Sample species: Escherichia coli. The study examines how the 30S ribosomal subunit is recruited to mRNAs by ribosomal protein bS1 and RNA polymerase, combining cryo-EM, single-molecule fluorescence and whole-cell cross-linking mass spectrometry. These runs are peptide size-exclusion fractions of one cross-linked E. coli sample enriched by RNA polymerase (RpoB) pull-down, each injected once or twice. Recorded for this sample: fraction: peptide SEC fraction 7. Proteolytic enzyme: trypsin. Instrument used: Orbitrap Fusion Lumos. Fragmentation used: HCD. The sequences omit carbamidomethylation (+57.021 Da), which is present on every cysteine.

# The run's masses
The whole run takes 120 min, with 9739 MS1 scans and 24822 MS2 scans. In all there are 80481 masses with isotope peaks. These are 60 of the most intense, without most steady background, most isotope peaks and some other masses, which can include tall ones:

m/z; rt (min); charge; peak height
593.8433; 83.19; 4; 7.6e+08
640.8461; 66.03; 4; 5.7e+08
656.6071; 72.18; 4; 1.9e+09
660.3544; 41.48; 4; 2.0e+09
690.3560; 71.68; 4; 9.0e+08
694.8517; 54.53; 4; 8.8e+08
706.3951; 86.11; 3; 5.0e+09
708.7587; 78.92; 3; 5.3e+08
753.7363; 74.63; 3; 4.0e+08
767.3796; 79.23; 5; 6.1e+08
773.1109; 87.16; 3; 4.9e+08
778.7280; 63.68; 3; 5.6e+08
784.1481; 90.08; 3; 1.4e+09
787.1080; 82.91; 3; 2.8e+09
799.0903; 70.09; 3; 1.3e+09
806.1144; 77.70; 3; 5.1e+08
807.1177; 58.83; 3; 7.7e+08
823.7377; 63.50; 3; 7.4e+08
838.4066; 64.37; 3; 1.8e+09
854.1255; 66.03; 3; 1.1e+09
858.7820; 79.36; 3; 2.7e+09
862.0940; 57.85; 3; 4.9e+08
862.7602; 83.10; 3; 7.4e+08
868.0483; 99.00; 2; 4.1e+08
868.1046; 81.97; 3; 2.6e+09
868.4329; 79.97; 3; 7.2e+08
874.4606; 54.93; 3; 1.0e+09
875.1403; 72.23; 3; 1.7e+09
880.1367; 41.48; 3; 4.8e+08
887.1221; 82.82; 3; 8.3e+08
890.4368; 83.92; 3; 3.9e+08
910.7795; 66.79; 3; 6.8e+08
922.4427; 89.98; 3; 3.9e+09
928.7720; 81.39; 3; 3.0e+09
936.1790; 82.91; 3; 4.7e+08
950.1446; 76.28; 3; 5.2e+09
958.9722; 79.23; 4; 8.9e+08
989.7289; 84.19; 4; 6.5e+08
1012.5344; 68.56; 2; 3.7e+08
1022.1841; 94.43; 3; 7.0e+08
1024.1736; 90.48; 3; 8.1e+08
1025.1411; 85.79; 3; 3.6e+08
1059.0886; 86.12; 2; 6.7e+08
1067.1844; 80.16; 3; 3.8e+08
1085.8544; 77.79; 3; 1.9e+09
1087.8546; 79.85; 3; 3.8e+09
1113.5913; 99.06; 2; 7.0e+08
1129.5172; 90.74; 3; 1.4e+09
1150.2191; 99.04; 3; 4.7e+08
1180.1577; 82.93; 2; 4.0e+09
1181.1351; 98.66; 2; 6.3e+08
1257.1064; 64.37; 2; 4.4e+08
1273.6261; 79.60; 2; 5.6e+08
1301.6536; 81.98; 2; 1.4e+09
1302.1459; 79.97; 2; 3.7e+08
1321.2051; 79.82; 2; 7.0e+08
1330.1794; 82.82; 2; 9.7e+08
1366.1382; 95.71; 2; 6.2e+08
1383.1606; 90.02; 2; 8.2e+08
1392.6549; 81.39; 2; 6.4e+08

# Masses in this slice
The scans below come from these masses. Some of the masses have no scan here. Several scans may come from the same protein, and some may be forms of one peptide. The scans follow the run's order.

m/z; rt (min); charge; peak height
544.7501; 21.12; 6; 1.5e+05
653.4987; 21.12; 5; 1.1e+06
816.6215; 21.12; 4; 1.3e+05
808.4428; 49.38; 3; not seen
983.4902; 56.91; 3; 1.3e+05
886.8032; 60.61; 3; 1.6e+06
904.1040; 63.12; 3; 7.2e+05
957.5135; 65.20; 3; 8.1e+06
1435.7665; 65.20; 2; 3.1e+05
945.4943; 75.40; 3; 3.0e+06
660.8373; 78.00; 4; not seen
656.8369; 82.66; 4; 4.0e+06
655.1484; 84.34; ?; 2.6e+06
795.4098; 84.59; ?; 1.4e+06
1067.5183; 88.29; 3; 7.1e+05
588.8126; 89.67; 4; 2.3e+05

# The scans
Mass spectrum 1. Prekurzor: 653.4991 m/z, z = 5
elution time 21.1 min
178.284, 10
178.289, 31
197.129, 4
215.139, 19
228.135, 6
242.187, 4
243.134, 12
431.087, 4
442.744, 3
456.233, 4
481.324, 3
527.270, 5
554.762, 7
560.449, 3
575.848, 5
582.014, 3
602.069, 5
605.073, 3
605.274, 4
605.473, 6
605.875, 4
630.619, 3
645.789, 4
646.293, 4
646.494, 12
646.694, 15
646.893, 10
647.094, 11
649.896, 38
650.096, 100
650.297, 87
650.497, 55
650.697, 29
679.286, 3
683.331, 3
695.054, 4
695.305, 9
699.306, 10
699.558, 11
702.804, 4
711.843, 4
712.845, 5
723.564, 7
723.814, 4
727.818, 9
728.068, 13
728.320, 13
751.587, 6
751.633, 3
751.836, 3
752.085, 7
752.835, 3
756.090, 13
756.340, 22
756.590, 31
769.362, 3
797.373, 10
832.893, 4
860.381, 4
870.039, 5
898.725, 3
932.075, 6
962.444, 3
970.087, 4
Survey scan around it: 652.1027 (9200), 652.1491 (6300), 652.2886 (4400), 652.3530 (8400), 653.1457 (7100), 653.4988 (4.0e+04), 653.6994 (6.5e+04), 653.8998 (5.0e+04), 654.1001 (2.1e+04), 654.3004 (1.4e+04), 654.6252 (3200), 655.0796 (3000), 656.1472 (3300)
Hits:
  EILNTDSMHYHGSNAGNGGTVHSDEIASHGR (0.90)
Fragment matches:
178.284, 10 "unassigned"
178.289, 31 "unassigned"
197.129, 4 "unassigned"
215.139, 19 "a2+"
228.135, 6 "unassigned"
242.187, 4 "unassigned"
243.134, 12 "b2+"
431.087, 4 "unassigned"
442.744, 3 "unassigned"
456.233, 4 "y4+"
481.324, 3 "unassigned"
527.270, 5 "y5+"
554.762, 7 "y10++"
560.449, 3 "unassigned"
575.848, 5 "unassigned"
582.014, 3 "unassigned"
602.069, 5 "unassigned"
605.073, 3 "y29^5"
605.274, 4 "y29^5 M+1"
605.473, 6 "y29^5 M+2"
605.875, 4 "unassigned"
630.619, 3 "unassigned"
645.789, 4 "unassigned"
646.293, 4 "unassigned"
646.494, 12 "unassigned"
646.694, 15 "unassigned"
646.893, 10 "unassigned"
647.094, 11 "unassigned"
649.896, 38 "precursor-H2O^5"
650.096, 100 "precursor-NH3^5"
650.297, 87 "precursor-NH3^5 M+1"
650.497, 55 "precursor-NH3^5 M+2"
650.697, 29 "precursor-NH3^5 M+3"
679.286, 3 "unassigned"
683.331, 3 "y13++"
695.054, 4 "unassigned"
695.305, 9 "unassigned"
699.306, 10 "unassigned"
699.558, 11 "unassigned"
702.804, 4 "unassigned"
711.843, 4 "y14++"
712.845, 5 "unassigned"
723.564, 7 "unassigned"
723.814, 4 "unassigned"
727.818, 9 "unassigned"
728.068, 13 "unassigned"
728.320, 13 "unassigned"
751.587, 6 "unassigned"
751.633, 3 "unassigned"
751.836, 3 "unassigned"
752.085, 7 "unassigned"
752.835, 3 "unassigned"
756.090, 13 "unassigned"
756.340, 22 "b7-NH3+"
756.590, 31 "unassigned"
769.362, 3 "unassigned"
797.373, 10 "y16++"
832.893, 4 "y17++"
860.381, 4 "unassigned"
870.039, 5 "unassigned"
898.725, 3 "unassigned"
932.075, 6 "y27+++"
962.444, 3 "unassigned"
970.087, 4 "y28+++"

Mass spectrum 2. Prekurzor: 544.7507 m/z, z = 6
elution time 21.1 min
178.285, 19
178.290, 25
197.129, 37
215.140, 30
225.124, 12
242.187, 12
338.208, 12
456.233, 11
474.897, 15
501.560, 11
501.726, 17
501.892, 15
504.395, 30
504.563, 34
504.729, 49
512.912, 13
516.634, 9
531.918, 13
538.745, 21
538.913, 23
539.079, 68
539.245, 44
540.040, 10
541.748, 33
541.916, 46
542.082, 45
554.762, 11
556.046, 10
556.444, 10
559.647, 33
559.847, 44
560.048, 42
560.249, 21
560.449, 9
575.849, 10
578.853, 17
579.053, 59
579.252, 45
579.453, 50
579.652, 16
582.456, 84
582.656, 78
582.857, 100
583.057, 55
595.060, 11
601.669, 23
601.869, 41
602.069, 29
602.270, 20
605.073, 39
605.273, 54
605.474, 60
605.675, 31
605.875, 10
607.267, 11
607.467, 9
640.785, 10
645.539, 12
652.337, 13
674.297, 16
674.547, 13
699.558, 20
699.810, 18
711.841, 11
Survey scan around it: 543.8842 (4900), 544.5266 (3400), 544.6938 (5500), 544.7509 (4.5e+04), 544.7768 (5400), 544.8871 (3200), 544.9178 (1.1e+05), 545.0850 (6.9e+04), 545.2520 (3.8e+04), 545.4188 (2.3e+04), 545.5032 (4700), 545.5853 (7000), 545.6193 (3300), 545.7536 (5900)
Same neutral mass as scan 1, in a different charge state and at about the same time. Recurring here: scan 1's y4+, y10++ and y14++.
Hits:
  EILNTDSMHYHGSNAGNGGTVHSDEIASHGR (0.60)
Fragment matches:
178.285, 19 "unassigned"
178.290, 25 "unassigned"
197.129, 37 "unassigned"
215.140, 30 "a2+"
225.124, 12 "b2-H2O+"
242.187, 12 "unassigned"
338.208, 12 "b3-H2O+"
456.233, 11 "y4+"
474.897, 15 "y14+++"
501.560, 11 "unassigned"
501.726, 17 "unassigned"
501.892, 15 "unassigned"
504.395, 30 "y29^6"
504.563, 34 "y29^6 M+1"
504.729, 49 "y29^6 M+2"
512.912, 13 "y15+++"
516.634, 9 "unassigned"
531.918, 13 "y16+++"
538.745, 21 "unassigned"
538.913, 23 "unassigned"
539.079, 68 "unassigned"
539.245, 44 "unassigned"
540.040, 10 "unassigned"
541.748, 33 "precursor-H2O^6"
541.916, 46 "precursor-NH3^6"
542.082, 45 "precursor-NH3^6 M+1"
554.762, 11 "y10++"
556.046, 10 "unassigned"
556.444, 10 "unassigned"
559.647, 33 "unassigned"
559.847, 44 "unassigned"
560.048, 42 "unassigned"
560.249, 21 "unassigned"
560.449, 9 "unassigned"
575.849, 10 "unassigned"
578.853, 17 "unassigned"
579.053, 59 "unassigned"
579.252, 45 "unassigned"
579.453, 50 "unassigned"
579.652, 16 "unassigned"
582.456, 84 "unassigned"
582.656, 78 "unassigned"
582.857, 100 "unassigned"
583.057, 55 "unassigned"
595.060, 11 "unassigned"
601.669, 23 "unassigned"
601.869, 41 "unassigned"
602.069, 29 "unassigned"
602.270, 20 "unassigned"
605.073, 39 "unassigned"
605.273, 54 "unassigned"
605.474, 60 "unassigned"
605.675, 31 "unassigned"
605.875, 10 "unassigned"
607.267, 11 "unassigned"
607.467, 9 "unassigned"
640.785, 10 "unassigned"
645.539, 12 "unassigned"
652.337, 13 "unassigned"
674.297, 16 "unassigned"
674.547, 13 "unassigned"
699.558, 20 "unassigned"
699.810, 18 "b12++"
711.841, 11 "y14++"

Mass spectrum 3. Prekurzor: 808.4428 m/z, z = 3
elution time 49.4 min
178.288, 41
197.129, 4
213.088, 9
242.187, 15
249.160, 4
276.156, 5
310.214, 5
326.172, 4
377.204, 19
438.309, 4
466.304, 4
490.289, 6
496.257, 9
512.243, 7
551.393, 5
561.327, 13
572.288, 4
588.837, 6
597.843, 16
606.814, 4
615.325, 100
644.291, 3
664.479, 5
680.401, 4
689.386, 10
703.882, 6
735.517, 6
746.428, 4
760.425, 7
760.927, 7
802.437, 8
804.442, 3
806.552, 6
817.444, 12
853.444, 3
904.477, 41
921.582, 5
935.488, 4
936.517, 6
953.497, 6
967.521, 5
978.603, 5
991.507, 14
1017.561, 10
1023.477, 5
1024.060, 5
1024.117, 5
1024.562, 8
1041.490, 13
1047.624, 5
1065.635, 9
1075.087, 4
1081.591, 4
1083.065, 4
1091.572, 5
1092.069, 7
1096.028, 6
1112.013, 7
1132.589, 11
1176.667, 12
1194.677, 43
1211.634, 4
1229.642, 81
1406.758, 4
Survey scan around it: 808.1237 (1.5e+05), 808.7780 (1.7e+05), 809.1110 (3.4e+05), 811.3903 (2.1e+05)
Hits:
  IKPVILAADGSEPDLSQQALTEK (0.99)
Fragment matches:
178.288, 41 "unassigned"
197.129, 4 "PV internal"
213.088, 9 "PD internal"
242.187, 15 "b2+"
249.160, 4 "unassigned"
276.156, 5 "y2+"
310.214, 5 "PVI internal"
326.172, 4 "PDL internal"
377.204, 19 "y3+"
438.309, 4 "b4+"
466.304, 4 "unassigned"
490.289, 6 "y4+"
496.257, 9 "unassigned"
512.243, 7 "unassigned"
551.393, 5 "b5+"
561.327, 13 "y5+"
572.288, 4 "unassigned"
588.837, 6 "b12-H2O++"
597.843, 16 "b12++"
606.814, 4 "y11-NH3++"
615.325, 100 "y11++"
644.291, 3 "unassigned"
664.479, 5 "b6+"
680.401, 4 "unassigned"
689.386, 10 "y6+"
703.882, 6 "b14++"
735.517, 6 "b7+"
746.428, 4 "unassigned"
760.425, 7 "b15++"
760.927, 7 "b15++ M+1"
802.437, 8 "precursor-H2O+++"
804.442, 3 "unassigned"
806.552, 6 "b8+"
817.444, 12 "y7+"
853.444, 3 "unassigned"
904.477, 41 "y8+"
921.582, 5 "b9+"
935.488, 4 "unassigned"
936.517, 6 "unassigned"
953.497, 6 "unassigned"
967.521, 5 "b19++"
978.603, 5 "b10+"
991.507, 14 "unassigned"
1017.561, 10 "y9+"
1023.477, 5 "unassigned"
1024.060, 5 "b20++"
1024.117, 5 "unassigned"
1024.562, 8 "b20++ M+1"
1041.490, 13 "unassigned"
1047.624, 5 "b11-H2O+"
1065.635, 9 "b11+"
1075.087, 4 "unassigned"
1081.591, 4 "unassigned"
1083.065, 4 "y21-NH3++"
1091.572, 5 "y21++"
1092.069, 7 "y21++ M+1"
1096.028, 6 "unassigned"
1112.013, 7 "unassigned"
1132.589, 11 "y10+"
1176.667, 12 "b12-H2O+"
1194.677, 43 "b12+"
1211.634, 4 "y11-H2O+"
1229.642, 81 "y11+"
1406.758, 4 "b14+"

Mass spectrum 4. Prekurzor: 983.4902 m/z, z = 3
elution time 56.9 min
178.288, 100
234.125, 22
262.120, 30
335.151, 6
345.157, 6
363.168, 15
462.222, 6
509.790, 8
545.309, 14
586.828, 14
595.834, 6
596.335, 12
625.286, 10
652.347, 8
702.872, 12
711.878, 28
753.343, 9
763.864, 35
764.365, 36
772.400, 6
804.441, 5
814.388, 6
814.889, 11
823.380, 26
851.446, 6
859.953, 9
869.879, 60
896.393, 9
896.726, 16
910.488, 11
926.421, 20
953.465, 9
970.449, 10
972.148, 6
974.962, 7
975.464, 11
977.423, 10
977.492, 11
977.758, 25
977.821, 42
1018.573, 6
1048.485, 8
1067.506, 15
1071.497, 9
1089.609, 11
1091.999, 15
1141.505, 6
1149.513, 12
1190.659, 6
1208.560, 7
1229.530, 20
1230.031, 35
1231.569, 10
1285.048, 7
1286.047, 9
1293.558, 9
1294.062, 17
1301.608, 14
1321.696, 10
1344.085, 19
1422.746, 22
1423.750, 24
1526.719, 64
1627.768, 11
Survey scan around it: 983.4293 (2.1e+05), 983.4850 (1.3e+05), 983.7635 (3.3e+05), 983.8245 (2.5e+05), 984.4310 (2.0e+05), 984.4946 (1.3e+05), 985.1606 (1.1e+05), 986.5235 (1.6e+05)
Hits:
  GAPRPLPDTLATMTPQAYNSIQYDAEK (0.99)
Fragment matches:
178.288, 100 "unassigned"
234.125, 22 "unassigned"
262.120, 30 "unassigned"
335.151, 6 "unassigned"
345.157, 6 "unassigned"
363.168, 15 "QAY internal"
462.222, 6 "y4+"
509.790, 8 "b10++"
545.309, 14 "b11++"
586.828, 14 "b12-H2O++"
595.834, 6 "b12++"
596.335, 12 "unassigned"
625.286, 10 "y5+"
652.347, 8 "b13-H2O++"
702.872, 12 "b14-H2O++"
711.878, 28 "b14++"
753.343, 9 "y6+"
763.864, 35 "y13++"
764.365, 36 "y13++ M+1"
772.400, 6 "unassigned"
804.441, 5 "b8+"
814.388, 6 "y14++"
814.889, 11 "y14++ M+1"
823.380, 26 "unassigned"
851.446, 6 "b17-NH3++"
859.953, 9 "b17++"
869.879, 60 "unassigned"
896.393, 9 "unassigned"
896.726, 16 "unassigned"
910.488, 11 "unassigned"
926.421, 20 "unassigned"
953.465, 9 "y8+"
970.449, 10 "unassigned"
972.148, 6 "unassigned"
974.962, 7 "unassigned"
975.464, 11 "unassigned"
977.423, 10 "unassigned"
977.492, 11 "precursor-H2O+++"
977.758, 25 "unassigned"
977.821, 42 "precursor-NH3+++"
1018.573, 6 "b10+"
1048.485, 8 "unassigned"
1067.506, 15 "y9+"
1071.497, 9 "unassigned"
1089.609, 11 "b11+"
1091.999, 15 "unassigned"
1141.505, 6 "unassigned"
1149.513, 12 "unassigned"
1190.659, 6 "b12+"
1208.560, 7 "unassigned"
1229.530, 20 "unassigned"
1230.031, 35 "unassigned"
1231.569, 10 "unassigned"
1285.048, 7 "unassigned"
1286.047, 9 "unassigned"
1293.558, 9 "unassigned"
1294.062, 17 "unassigned"
1301.608, 14 "y11+"
1321.696, 10 "b13+"
1344.085, 19 "unassigned"
1422.746, 22 "b14+"
1423.750, 24 "b14+ M+1"
1526.719, 64 "y13+"
1627.768, 11 "y14+"

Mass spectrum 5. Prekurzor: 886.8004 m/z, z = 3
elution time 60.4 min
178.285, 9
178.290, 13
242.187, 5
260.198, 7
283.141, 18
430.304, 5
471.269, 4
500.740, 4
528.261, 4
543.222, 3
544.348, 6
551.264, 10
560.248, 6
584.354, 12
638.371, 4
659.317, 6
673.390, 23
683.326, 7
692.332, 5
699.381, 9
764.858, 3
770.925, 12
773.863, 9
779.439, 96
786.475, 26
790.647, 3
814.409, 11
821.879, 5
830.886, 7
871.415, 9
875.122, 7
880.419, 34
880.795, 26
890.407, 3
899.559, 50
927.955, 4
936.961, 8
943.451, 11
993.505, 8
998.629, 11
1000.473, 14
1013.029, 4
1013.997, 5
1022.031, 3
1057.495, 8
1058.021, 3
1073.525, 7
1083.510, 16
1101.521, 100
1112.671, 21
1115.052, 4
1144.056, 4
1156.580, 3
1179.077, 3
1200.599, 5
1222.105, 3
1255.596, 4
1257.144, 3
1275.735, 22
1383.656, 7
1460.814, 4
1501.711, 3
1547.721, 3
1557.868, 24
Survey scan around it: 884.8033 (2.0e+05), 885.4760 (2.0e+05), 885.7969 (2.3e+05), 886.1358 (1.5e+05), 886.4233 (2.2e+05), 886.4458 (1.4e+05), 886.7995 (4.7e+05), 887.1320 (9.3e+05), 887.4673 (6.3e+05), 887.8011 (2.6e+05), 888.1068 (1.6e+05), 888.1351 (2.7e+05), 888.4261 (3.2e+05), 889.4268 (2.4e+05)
Hits:
  RGSVAIDDEGTPGQYNVLIENGILK (0.99)
Fragment matches:
178.285, 9 "unassigned"
178.290, 13 "unassigned"
242.187, 5 "y2-H2O+"
260.198, 7 "y2+"
283.141, 18 "PGQ internal"
430.304, 5 "y4+"
471.269, 4 "b5+"
500.740, 4 "b10++"
528.261, 4 "unassigned"
543.222, 3 "unassigned"
544.348, 6 "y5+"
551.264, 10 "b11++"
560.248, 6 "PGQYN internal"
584.354, 12 "b6+"
638.371, 4 "y11++"
659.317, 6 "PGQYNV internal"
673.390, 23 "y6+"
683.326, 7 "b14-H2O++"
692.332, 5 "b14++"
699.381, 9 "b7+"
764.858, 3 "b15-H2O++"
770.925, 12 "y14-NH3++"
773.863, 9 "b15++"
779.439, 96 "y14++"
786.475, 26 "y7+"
790.647, 3 "unassigned"
814.409, 11 "b8+"
821.879, 5 "b16-H2O++"
830.886, 7 "b16++"
871.415, 9 "b17-H2O++"
875.122, 7 "unassigned"
880.419, 34 "b17++"
880.795, 26 "precursor-H2O+++"
890.407, 3 "unassigned"
899.559, 50 "y8+"
927.955, 4 "b18-H2O++"
936.961, 8 "b18++"
943.451, 11 "b9+"
993.505, 8 "b19++"
998.629, 11 "y9+"
1000.473, 14 "b10+"
1013.029, 4 "unassigned"
1013.997, 5 "unassigned"
1022.031, 3 "unassigned"
1057.495, 8 "unassigned"
1058.021, 3 "b20++"
1073.525, 7 "a11+"
1083.510, 16 "b11-H2O+"
1101.521, 100 "b11+"
1112.671, 21 "y10+"
1115.052, 4 "b21++"
1144.056, 4 "unassigned"
1156.580, 3 "unassigned"
1179.077, 3 "unassigned"
1200.599, 5 "unassigned"
1222.105, 3 "unassigned"
1255.596, 4 "b13+"
1257.144, 3 "unassigned"
1275.735, 22 "y11+"
1383.656, 7 "b14+"
1460.814, 4 "y13+"
1501.711, 3 "unassigned"
1547.721, 3 "unassigned"
1557.868, 24 "y14+"

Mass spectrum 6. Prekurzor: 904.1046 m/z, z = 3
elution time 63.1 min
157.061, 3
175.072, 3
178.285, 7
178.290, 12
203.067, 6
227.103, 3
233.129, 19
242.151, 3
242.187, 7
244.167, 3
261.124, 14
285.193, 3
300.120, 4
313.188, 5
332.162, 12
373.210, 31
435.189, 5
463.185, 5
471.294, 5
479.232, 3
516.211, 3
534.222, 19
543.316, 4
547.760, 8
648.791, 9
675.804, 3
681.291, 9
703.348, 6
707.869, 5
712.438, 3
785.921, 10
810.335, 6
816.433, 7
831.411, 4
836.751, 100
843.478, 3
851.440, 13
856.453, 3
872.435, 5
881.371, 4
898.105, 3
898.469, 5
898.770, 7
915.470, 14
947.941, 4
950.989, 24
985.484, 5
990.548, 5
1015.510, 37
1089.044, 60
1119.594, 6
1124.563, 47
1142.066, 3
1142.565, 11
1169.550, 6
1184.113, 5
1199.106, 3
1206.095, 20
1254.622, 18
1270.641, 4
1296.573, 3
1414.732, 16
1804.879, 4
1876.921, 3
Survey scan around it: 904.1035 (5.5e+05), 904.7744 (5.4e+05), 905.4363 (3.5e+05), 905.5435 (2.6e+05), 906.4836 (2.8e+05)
Hits:
  SDPYAFEAQMRPETASLICGLPEK (0.99)
Fragment matches:
157.061, 3 "unassigned"
175.072, 3 "a2+"
178.285, 7 "unassigned"
178.290, 12 "unassigned"
203.067, 6 "b2+"
227.103, 3 "PE internal"
233.129, 19 "PY-CO internal"
242.151, 3 "unassigned"
242.187, 7 "unassigned"
244.167, 3 "unassigned"
261.124, 14 "PY internal"
285.193, 3 "unassigned"
300.120, 4 "b3+"
313.188, 5 "unassigned"
332.162, 12 "PYA internal"
373.210, 31 "y3+"
435.189, 5 "a4+"
463.185, 5 "b4+"
471.294, 5 "unassigned"
479.232, 3 "PYAF internal"
516.211, 3 "b5-H2O+"
534.222, 19 "b5+"
543.316, 4 "y5+"
547.760, 8 "unassigned"
648.791, 9 "b11++"
675.804, 3 "unassigned"
681.291, 9 "b6+"
703.348, 6 "y6+"
707.869, 5 "y13++"
712.438, 3 "unassigned"
785.921, 10 "y14++"
810.335, 6 "b7+"
816.433, 7 "y7+"
831.411, 4 "unassigned"
836.751, 100 "y22+++"
843.478, 3 "unassigned"
851.440, 13 "y15++"
856.453, 3 "unassigned"
872.435, 5 "unassigned"
881.371, 4 "b8+"
898.105, 3 "precursor-H2O+++"
898.469, 5 "unassigned"
898.770, 7 "unassigned"
915.470, 14 "y16++"
947.941, 4 "b17++"
950.989, 24 "y17++"
985.484, 5 "unassigned"
990.548, 5 "unassigned"
1015.510, 37 "y18++"
1089.044, 60 "y19++"
1119.594, 6 "unassigned"
1124.563, 47 "y20++"
1142.066, 3 "unassigned"
1142.565, 11 "unassigned"
1169.550, 6 "b21++"
1184.113, 5 "unassigned"
1199.106, 3 "unassigned"
1206.095, 20 "y21++"
1254.622, 18 "y22++"
1270.641, 4 "unassigned"
1296.573, 3 "b11+"
1414.732, 16 "y13+"
1804.879, 4 "unassigned"
1876.921, 3 "unassigned"

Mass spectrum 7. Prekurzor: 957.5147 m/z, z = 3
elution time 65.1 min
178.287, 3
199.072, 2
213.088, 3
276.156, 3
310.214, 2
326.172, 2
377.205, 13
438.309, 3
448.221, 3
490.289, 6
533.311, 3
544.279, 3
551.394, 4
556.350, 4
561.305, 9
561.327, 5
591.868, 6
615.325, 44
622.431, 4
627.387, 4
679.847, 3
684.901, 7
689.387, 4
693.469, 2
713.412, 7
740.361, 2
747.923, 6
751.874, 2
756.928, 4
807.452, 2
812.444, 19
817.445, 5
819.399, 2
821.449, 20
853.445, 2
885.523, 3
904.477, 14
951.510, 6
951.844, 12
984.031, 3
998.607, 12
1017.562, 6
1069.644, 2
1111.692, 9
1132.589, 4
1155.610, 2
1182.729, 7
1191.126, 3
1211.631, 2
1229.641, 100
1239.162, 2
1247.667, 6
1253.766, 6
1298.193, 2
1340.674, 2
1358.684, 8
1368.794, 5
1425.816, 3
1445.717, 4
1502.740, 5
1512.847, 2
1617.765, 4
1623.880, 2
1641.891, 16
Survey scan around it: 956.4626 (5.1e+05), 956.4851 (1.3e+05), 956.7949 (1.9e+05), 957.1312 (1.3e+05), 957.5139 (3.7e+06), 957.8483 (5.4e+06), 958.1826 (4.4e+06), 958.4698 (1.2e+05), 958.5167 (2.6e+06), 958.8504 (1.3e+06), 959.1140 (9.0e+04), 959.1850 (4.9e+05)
Relative to scan 3, this peptide measures about 447.22 Da heavier. The peaks in common include that scan's y4+, y5+, y7+, y8+, y9+, y10+, y11+ and y11++. Shifted by that mass: scan 3's b4+ to 885.523 (b8+ here), b5+ to 998.607 (b9+ here), b6+ to 1111.692 (b10+ here), b7+ to 1182.729 (b11+ here), b8+ to 1253.766 (b12+ here).
Hits:
  YGLNIKPVILAADGSEPDLSQQALTEK (0.99)
Fragment matches:
178.287, 3 "unassigned"
199.072, 2 "unassigned"
213.088, 3 "PD internal"
276.156, 3 "y2+"
310.214, 2 "PVI internal"
326.172, 2 "PDL internal"
377.205, 13 "y3+"
438.309, 3 "IKPV internal"
448.221, 3 "b4+"
490.289, 6 "y4+"
533.311, 3 "a5+"
544.279, 3 "b5-NH3+"
551.394, 4 "unassigned"
556.350, 4 "b10++"
561.305, 9 "b5+"
561.327, 5 "y5+"
591.868, 6 "b11++"
615.325, 44 "y11++"
622.431, 4 "unassigned"
627.387, 4 "b12++"
679.847, 3 "y12++"
684.901, 7 "b13++"
689.387, 4 "unassigned"
693.469, 2 "unassigned"
713.412, 7 "b14++"
740.361, 2 "unassigned"
747.923, 6 "b15-H2O++"
751.874, 2 "y14++"
756.928, 4 "b15++"
807.452, 2 "unassigned"
812.444, 19 "b16-H2O++"
817.445, 5 "y7+"
819.399, 2 "unassigned"
821.449, 20 "b16++"
853.445, 2 "unassigned"
885.523, 3 "b8+"
904.477, 14 "y8+"
951.510, 6 "precursor-H2O+++"
951.844, 12 "precursor-NH3+++"
984.031, 3 "b19++"
998.607, 12 "b9+"
1017.562, 6 "y9+"
1069.644, 2 "unassigned"
1111.692, 9 "b10+"
1132.589, 4 "y10+"
1155.610, 2 "b22++"
1182.729, 7 "b11+"
1191.126, 3 "b23++"
1211.631, 2 "y11-H2O+"
1229.641, 100 "y11+"
1239.162, 2 "b24-NH3++"
1247.667, 6 "b24++"
1253.766, 6 "b12+"
1298.193, 2 "b25++"
1340.674, 2 "y12-H2O+"
1358.684, 8 "y12+"
1368.794, 5 "b13+"
1425.816, 3 "b14+"
1445.717, 4 "y13+"
1502.740, 5 "y14+"
1512.847, 2 "b15+"
1617.765, 4 "y15+"
1623.880, 2 "b16-H2O+"
1641.891, 16 "b16+"

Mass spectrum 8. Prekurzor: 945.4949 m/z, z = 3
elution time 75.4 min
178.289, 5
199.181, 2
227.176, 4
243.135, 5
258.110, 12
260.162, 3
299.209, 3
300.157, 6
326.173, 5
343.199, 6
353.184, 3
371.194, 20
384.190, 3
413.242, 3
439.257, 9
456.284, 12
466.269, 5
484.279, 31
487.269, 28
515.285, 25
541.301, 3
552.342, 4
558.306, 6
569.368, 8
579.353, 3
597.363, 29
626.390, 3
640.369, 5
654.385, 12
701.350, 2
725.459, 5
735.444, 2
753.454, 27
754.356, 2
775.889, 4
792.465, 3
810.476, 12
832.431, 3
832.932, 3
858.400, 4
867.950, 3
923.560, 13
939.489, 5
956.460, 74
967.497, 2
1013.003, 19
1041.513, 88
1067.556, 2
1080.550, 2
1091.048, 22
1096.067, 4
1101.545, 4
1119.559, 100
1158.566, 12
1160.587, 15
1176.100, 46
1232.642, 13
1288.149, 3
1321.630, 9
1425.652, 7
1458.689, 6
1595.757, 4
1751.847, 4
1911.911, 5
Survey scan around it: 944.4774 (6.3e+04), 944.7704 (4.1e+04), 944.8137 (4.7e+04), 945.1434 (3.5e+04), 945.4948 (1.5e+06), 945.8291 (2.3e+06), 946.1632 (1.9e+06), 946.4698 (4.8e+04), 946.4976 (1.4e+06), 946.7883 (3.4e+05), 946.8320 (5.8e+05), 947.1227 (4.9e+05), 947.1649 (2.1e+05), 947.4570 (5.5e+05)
Hits:
  AGELLLGVGIPVEQHYGPMSEVAPGWK (0.99)
Fragment matches:
178.289, 5 "unassigned"
199.181, 2 "LL-CO internal"
227.176, 4 "LL internal"
243.135, 5 "EL internal"
258.110, 12 "b3+"
260.162, 3 "unassigned"
299.209, 3 "unassigned"
300.157, 6 "GEL internal"
326.173, 5 "PVE internal"
343.199, 6 "a4+"
353.184, 3 "b4-H2O+"
371.194, 20 "b4+"
384.190, 3 "unassigned"
413.242, 3 "GELL internal"
439.257, 9 "IPVE internal"
456.284, 12 "a5+"
466.269, 5 "b5-H2O+"
484.279, 31 "b5+"
487.269, 28 "y4+"
515.285, 25 "unassigned"
541.301, 3 "unassigned"
552.342, 4 "unassigned"
558.306, 6 "y5+"
569.368, 8 "a6+"
579.353, 3 "b6-H2O+"
597.363, 29 "b6+"
626.390, 3 "a7+"
640.369, 5 "unassigned"
654.385, 12 "b7+"
701.350, 2 "unassigned"
725.459, 5 "a8+"
735.444, 2 "b8-H2O+"
753.454, 27 "b8+"
754.356, 2 "PVEQHY internal"
775.889, 4 "unassigned"
792.465, 3 "b9-H2O+"
810.476, 12 "b9+"
832.431, 3 "unassigned"
832.932, 3 "unassigned"
858.400, 4 "y15++"
867.950, 3 "unassigned"
923.560, 13 "b10+"
939.489, 5 "precursor-H2O+++"
956.460, 74 "y17++"
967.497, 2 "unassigned"
1013.003, 19 "y18++"
1041.513, 88 "y19++"
1067.556, 2 "unassigned"
1080.550, 2 "b21-H2O++"
1091.048, 22 "y20++"
1096.067, 4 "unassigned"
1101.545, 4 "y10+"
1119.559, 100 "y21++"
1158.566, 12 "y11+"
1160.587, 15 "unassigned"
1176.100, 46 "y22++"
1232.642, 13 "y23++"
1288.149, 3 "unassigned"
1321.630, 9 "y12+"
1425.652, 7 "unassigned"
1458.689, 6 "y13+"
1595.757, 4 "unassigned"
1751.847, 4 "unassigned"
1911.911, 5 "y17+"

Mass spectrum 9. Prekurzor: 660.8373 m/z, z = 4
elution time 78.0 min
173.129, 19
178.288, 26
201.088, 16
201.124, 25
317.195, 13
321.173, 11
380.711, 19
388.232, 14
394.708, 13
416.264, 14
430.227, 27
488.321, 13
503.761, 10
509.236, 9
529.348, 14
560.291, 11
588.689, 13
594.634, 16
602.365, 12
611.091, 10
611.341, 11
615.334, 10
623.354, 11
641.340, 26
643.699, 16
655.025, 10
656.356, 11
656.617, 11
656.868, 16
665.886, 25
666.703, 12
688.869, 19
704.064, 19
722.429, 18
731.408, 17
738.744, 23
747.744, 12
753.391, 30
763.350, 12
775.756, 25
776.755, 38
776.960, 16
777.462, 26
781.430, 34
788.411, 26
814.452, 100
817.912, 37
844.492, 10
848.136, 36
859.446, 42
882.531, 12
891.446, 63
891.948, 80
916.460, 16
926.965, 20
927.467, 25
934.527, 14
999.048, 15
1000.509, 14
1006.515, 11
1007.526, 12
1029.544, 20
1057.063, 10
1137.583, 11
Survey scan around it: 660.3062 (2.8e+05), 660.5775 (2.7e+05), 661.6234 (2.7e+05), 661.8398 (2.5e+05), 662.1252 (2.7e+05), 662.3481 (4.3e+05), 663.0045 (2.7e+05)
Hits:
  LRQDQFAFEEFTVLDTVIM[+15.9949]GHK (0.90)
Fragment matches:
173.129, 19 "unassigned"
178.288, 26 "unassigned"
201.088, 16 "unassigned"
201.124, 25 "unassigned"
317.195, 13 "unassigned"
321.173, 11 "b5++"
380.711, 19 "unassigned"
388.232, 14 "unassigned"
394.708, 13 "b6++"
416.264, 14 "unassigned"
430.227, 27 "b7++"
488.321, 13 "unassigned"
503.761, 10 "b8++"
509.236, 9 "unassigned"
529.348, 14 "unassigned"
560.291, 11 "unassigned"
588.689, 13 "unassigned"
594.634, 16 "y15+++"
602.365, 12 "unassigned"
611.091, 10 "unassigned"
611.341, 11 "unassigned"
615.334, 10 "y11++"
623.354, 11 "unassigned"
641.340, 26 "b5+"
643.699, 16 "unassigned"
655.025, 10 "unassigned"
656.356, 11 "unassigned"
656.617, 11 "unassigned"
656.868, 16 "y12-CH4SO++"
665.886, 25 "unassigned"
666.703, 12 "unassigned"
688.869, 19 "y12++"
704.064, 19 "unassigned"
722.429, 18 "unassigned"
731.408, 17 "unassigned"
738.744, 23 "unassigned"
747.744, 12 "unassigned"
753.391, 30 "y13++"
763.350, 12 "unassigned"
775.756, 25 "unassigned"
776.755, 38 "unassigned"
776.960, 16 "unassigned"
777.462, 26 "unassigned"
781.430, 34 "unassigned"
788.411, 26 "b6+"
814.452, 100 "unassigned"
817.912, 37 "y14++"
844.492, 10 "unassigned"
848.136, 36 "unassigned"
859.446, 42 "b7+"
882.531, 12 "unassigned"
891.446, 63 "y15++"
891.948, 80 "y15++ M+1"
916.460, 16 "y8+"
926.965, 20 "y16++"
927.467, 25 "y16++ M+1"
934.527, 14 "unassigned"
999.048, 15 "unassigned"
1000.509, 14 "y17++"
1006.515, 11 "b8+"
1007.526, 12 "b8+ M+1"
1029.544, 20 "y9+"
1057.063, 10 "unassigned"
1137.583, 11 "unassigned"

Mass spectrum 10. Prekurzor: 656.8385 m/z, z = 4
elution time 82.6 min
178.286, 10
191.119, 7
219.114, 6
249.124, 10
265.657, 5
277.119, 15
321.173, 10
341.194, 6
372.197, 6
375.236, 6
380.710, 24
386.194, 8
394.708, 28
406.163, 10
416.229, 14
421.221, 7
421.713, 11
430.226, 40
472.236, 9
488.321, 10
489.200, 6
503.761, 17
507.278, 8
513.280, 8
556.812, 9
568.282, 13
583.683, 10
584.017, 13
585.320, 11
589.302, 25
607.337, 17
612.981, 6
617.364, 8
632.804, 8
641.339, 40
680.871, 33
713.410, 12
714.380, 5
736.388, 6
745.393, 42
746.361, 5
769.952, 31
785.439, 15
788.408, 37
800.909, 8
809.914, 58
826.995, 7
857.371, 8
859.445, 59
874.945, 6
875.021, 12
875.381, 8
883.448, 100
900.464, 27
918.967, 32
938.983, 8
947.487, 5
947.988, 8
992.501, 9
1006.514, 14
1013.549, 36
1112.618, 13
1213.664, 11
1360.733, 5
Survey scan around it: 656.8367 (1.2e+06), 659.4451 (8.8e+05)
Compared with scan 9, the neutral mass is about 16.00 Da lighter. Recurring here: scan 9's b5+, b5++, b6+, b6++, b7+, b7++, b8+ and b8++. Moved by the same mass, divided by the ion's charge: scan 9's y8+ to 900.464, y9+ to 1013.549, y11++ to 607.337, y12++ to 680.871, y13++ to 745.393.
Hits:
  LRQDQFAFEEFTVLDTVIMGHK (0.99)
Fragment matches:
178.286, 10 "unassigned"
191.119, 7 "b3-NH3++"
219.114, 6 "FA internal"
249.124, 10 "FT internal"
265.657, 5 "unassigned"
277.119, 15 "FE internal"
321.173, 10 "b5++"
341.194, 6 "y3+"
372.197, 6 "unassigned"
375.236, 6 "unassigned"
380.710, 24 "unassigned"
386.194, 8 "b6-NH3++"
394.708, 28 "b6++"
406.163, 10 "FEE internal"
416.229, 14 "unassigned"
421.221, 7 "b7-H2O++"
421.713, 11 "b7-NH3++"
430.226, 40 "b7++"
472.236, 9 "y4+"
488.321, 10 "unassigned"
489.200, 6 "unassigned"
503.761, 17 "b8++"
507.278, 8 "y9++"
513.280, 8 "b4+"
556.812, 9 "y10++"
568.282, 13 "b9++"
583.683, 10 "unassigned"
584.017, 13 "unassigned"
585.320, 11 "y5+"
589.302, 25 "y15+++"
607.337, 17 "y11++"
612.981, 6 "y16+++"
617.364, 8 "unassigned"
632.804, 8 "b10++"
641.339, 40 "b5+"
680.871, 33 "y12++"
713.410, 12 "unassigned"
714.380, 5 "unassigned"
736.388, 6 "y13-H2O++"
745.393, 42 "y13++"
746.361, 5 "unassigned"
769.952, 31 "unassigned"
785.439, 15 "y7+"
788.408, 37 "b6+"
800.909, 8 "y14-H2O++"
809.914, 58 "y14++"
826.995, 7 "unassigned"
857.371, 8 "unassigned"
859.445, 59 "b7+"
874.945, 6 "unassigned"
875.021, 12 "unassigned"
875.381, 8 "unassigned"
883.448, 100 "y15++"
900.464, 27 "y8+"
918.967, 32 "y16++"
938.983, 8 "unassigned"
947.487, 5 "unassigned"
947.988, 8 "unassigned"
992.501, 9 "y17++"
1006.514, 14 "b8+"
1013.549, 36 "y9+"
1112.618, 13 "y10+"
1213.664, 11 "y11+"
1360.733, 5 "y12+"

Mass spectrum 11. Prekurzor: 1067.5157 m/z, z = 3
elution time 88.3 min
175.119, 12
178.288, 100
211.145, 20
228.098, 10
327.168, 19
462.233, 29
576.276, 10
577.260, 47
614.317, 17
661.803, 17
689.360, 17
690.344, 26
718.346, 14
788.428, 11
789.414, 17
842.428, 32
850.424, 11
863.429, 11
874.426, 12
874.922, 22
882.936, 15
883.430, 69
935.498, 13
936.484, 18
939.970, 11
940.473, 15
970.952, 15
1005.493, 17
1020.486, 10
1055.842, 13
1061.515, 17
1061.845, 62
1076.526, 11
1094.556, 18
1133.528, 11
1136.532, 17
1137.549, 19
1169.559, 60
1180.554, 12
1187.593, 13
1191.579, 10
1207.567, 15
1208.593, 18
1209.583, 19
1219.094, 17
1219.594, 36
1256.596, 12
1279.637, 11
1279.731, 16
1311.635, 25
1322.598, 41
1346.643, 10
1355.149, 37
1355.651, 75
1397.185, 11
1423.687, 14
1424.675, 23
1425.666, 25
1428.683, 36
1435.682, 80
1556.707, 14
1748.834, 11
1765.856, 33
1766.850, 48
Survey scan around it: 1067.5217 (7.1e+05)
Hits:
  GTSVFSGQVGELVASELCTVVDDGTM[+15.9949]VDRR (0.90)
Fragment matches:
175.119, 12 "y1+"
178.288, 100 "unassigned"
211.145, 20 "unassigned"
228.098, 10 "b3-H2O+"
327.168, 19 "b4-H2O+"
462.233, 29 "unassigned"
576.276, 10 "unassigned"
577.260, 47 "unassigned"
614.317, 17 "unassigned"
661.803, 17 "unassigned"
689.360, 17 "unassigned"
690.344, 26 "unassigned"
718.346, 14 "unassigned"
788.428, 11 "unassigned"
789.414, 17 "unassigned"
842.428, 32 "unassigned"
850.424, 11 "y7+"
863.429, 11 "b9+"
874.426, 12 "unassigned"
874.922, 22 "unassigned"
882.936, 15 "unassigned"
883.430, 69 "unassigned"
935.498, 13 "unassigned"
936.484, 18 "unassigned"
939.970, 11 "unassigned"
940.473, 15 "unassigned"
970.952, 15 "unassigned"
1005.493, 17 "unassigned"
1020.486, 10 "unassigned"
1055.842, 13 "unassigned"
1061.515, 17 "precursor-H2O+++"
1061.845, 62 "precursor-NH3+++"
1076.526, 11 "y19++"
1094.556, 18 "unassigned"
1133.528, 11 "unassigned"
1136.532, 17 "unassigned"
1137.549, 19 "unassigned"
1169.559, 60 "y21++"
1180.554, 12 "unassigned"
1187.593, 13 "unassigned"
1191.579, 10 "unassigned"
1207.567, 15 "unassigned"
1208.593, 18 "unassigned"
1209.583, 19 "unassigned"
1219.094, 17 "y22++"
1219.594, 36 "y22++ M+1"
1256.596, 12 "unassigned"
1279.637, 11 "y24-CH4SO++"
1279.731, 16 "unassigned"
1311.635, 25 "y24++"
1322.598, 41 "unassigned"
1346.643, 10 "y25-NH3++"
1355.149, 37 "y25++"
1355.651, 75 "y25++ M+1"
1397.185, 11 "unassigned"
1423.687, 14 "unassigned"
1424.675, 23 "unassigned"
1425.666, 25 "unassigned"
1428.683, 36 "y26++"
1435.682, 80 "unassigned"
1556.707, 14 "unassigned"
1748.834, 11 "unassigned"
1765.856, 33 "unassigned"
1766.850, 48 "unassigned"
Probable second peptide in the scan: DIKEQEVYMGEIPLMTDNGTFVINGTER/3 at m/z 1067.18, with y4+ 462.233, y5+ 576.276, b5+ 614.317, y6+ 689.360, y7+ 788.428, b7+ 842.428, y8+ 935.498, b8+ 1005.493, b9+ 1136.532, b11+ 1322.598, y13+ 1423.687, b12+ 1435.682

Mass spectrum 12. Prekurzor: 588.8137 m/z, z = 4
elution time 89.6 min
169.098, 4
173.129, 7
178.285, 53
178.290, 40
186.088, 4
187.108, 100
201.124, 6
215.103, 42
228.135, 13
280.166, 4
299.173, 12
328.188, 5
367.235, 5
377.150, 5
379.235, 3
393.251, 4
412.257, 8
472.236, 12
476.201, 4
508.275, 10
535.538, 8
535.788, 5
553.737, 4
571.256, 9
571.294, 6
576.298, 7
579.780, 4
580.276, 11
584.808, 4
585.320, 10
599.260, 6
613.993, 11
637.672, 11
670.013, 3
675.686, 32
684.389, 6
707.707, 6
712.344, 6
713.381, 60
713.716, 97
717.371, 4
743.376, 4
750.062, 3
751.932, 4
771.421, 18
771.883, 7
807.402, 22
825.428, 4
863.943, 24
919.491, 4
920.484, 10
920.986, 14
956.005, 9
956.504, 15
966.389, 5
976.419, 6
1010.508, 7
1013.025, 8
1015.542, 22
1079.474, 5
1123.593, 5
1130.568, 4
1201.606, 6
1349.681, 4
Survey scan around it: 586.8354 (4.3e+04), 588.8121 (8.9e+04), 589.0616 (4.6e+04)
Hits:
  DVINALIAGHFADPFSVLGMHK (0.99)
Fragment matches:
169.098, 4 "unassigned"
173.129, 7 "unassigned"
178.285, 53 "unassigned"
178.290, 40 "unassigned"
186.088, 4 "NA internal"
187.108, 100 "a2+"
201.124, 6 "unassigned"
215.103, 42 "b2+"
228.135, 13 "IN internal"
280.166, 4 "unassigned"
299.173, 12 "INA internal"
328.188, 5 "b3+"
367.235, 5 "unassigned"
377.150, 5 "unassigned"
379.235, 3 "unassigned"
393.251, 4 "unassigned"
412.257, 8 "INAL internal"
472.236, 12 "y4+"
476.201, 4 "unassigned"
508.275, 10 "y9++"
535.538, 8 "unassigned"
535.788, 5 "unassigned"
553.737, 4 "unassigned"
571.256, 9 "unassigned"
571.294, 6 "unassigned"
576.298, 7 "y16+++"
579.780, 4 "unassigned"
580.276, 11 "unassigned"
584.808, 4 "unassigned"
585.320, 10 "y5+"
599.260, 6 "unassigned"
613.993, 11 "y17+++"
637.672, 11 "y18+++"
670.013, 3 "unassigned"
675.686, 32 "y19+++"
684.389, 6 "y6+"
707.707, 6 "unassigned"
712.344, 6 "unassigned"
713.381, 60 "y20+++"
713.716, 97 "y20+++ M+1"
717.371, 4 "unassigned"
743.376, 4 "y13++"
750.062, 3 "unassigned"
751.932, 4 "unassigned"
771.421, 18 "y7+"
771.883, 7 "y14++"
807.402, 22 "y15++"
825.428, 4 "unassigned"
863.943, 24 "y16++"
919.491, 4 "unassigned"
920.484, 10 "y17++"
920.986, 14 "y17++ M+1"
956.005, 9 "y18++"
956.504, 15 "y18++ M+1"
966.389, 5 "unassigned"
976.419, 6 "unassigned"
1010.508, 7 "unassigned"
1013.025, 8 "y19++"
1015.542, 22 "y9+"
1079.474, 5 "unassigned"
1123.593, 5 "unassigned"
1130.568, 4 "y10+"
1201.606, 6 "y11+"
1349.681, 4 "unassigned"

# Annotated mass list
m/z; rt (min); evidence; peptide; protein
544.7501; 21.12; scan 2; EILNTDSMHYHGSNAGNGGTVHSDEIASHGR (uncertain); glgB, if the peptide is right
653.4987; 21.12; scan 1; EILNTDSMHYHGSNAGNGGTVHSDEIASHGR; glgB
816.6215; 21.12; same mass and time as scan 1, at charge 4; EILNTDSMHYHGSNAGNGGTVHSDEIASHGR; glgB
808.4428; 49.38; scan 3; IKPVILAADGSEPDLSQQALTEK; leuS
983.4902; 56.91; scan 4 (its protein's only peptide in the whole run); GAPRPLPDTLATMTPQAYNSIQYDAEK; mdoD (rests on one peptide)
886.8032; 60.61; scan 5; RGSVAIDDEGTPGQYNVLIENGILK; tldD
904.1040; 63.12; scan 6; SDPYAFEAQMRPETASLICGLPEK; glgB
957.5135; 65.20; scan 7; YGLNIKPVILAADGSEPDLSQQALTEK; leuS
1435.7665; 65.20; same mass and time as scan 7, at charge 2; YGLNIKPVILAADGSEPDLSQQALTEK; leuS
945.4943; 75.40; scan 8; AGELLLGVGIPVEQHYGPMSEVAPGWK; ybiT
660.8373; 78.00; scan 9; LRQDQFAFEEFTVLDTVIM[+15.9949]GHK; ybiT
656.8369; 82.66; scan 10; LRQDQFAFEEFTVLDTVIMGHK; ybiT
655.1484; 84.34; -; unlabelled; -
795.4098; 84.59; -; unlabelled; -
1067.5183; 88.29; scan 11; GTSVFSGQVGELVASELCTVVDDGTM[+15.9949]VDRR; tldD
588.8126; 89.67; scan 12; DVINALIAGHFADPFSVLGMHK; glgB

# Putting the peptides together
- Scans 1, 6 and 12: 3 peptides of 1,4-alpha-glucan branching enzyme GlgB (glgB, Q8X6X6). These scans cover residues 8-29, 203-226 and 677-707 of its 728 residues. Scan 2 may belong here too.
- Scans 3 and 7: 2 peptides of Leucine--tRNA ligase (leuS, P07813). These scans cover residues 352-378 of its 860 residues.
- Scans 5 and 11: 2 peptides of Metalloprotease TldD (tldD, P0AGG8). These scans cover residues 277-330 of its 481 residues.
- Scans 8, 9 and 10: 2 peptides of Probable ATP-binding protein YbiT (ybiT, P0A9U5). These scans cover residues 69-90 and 135-161 of its 530 residues.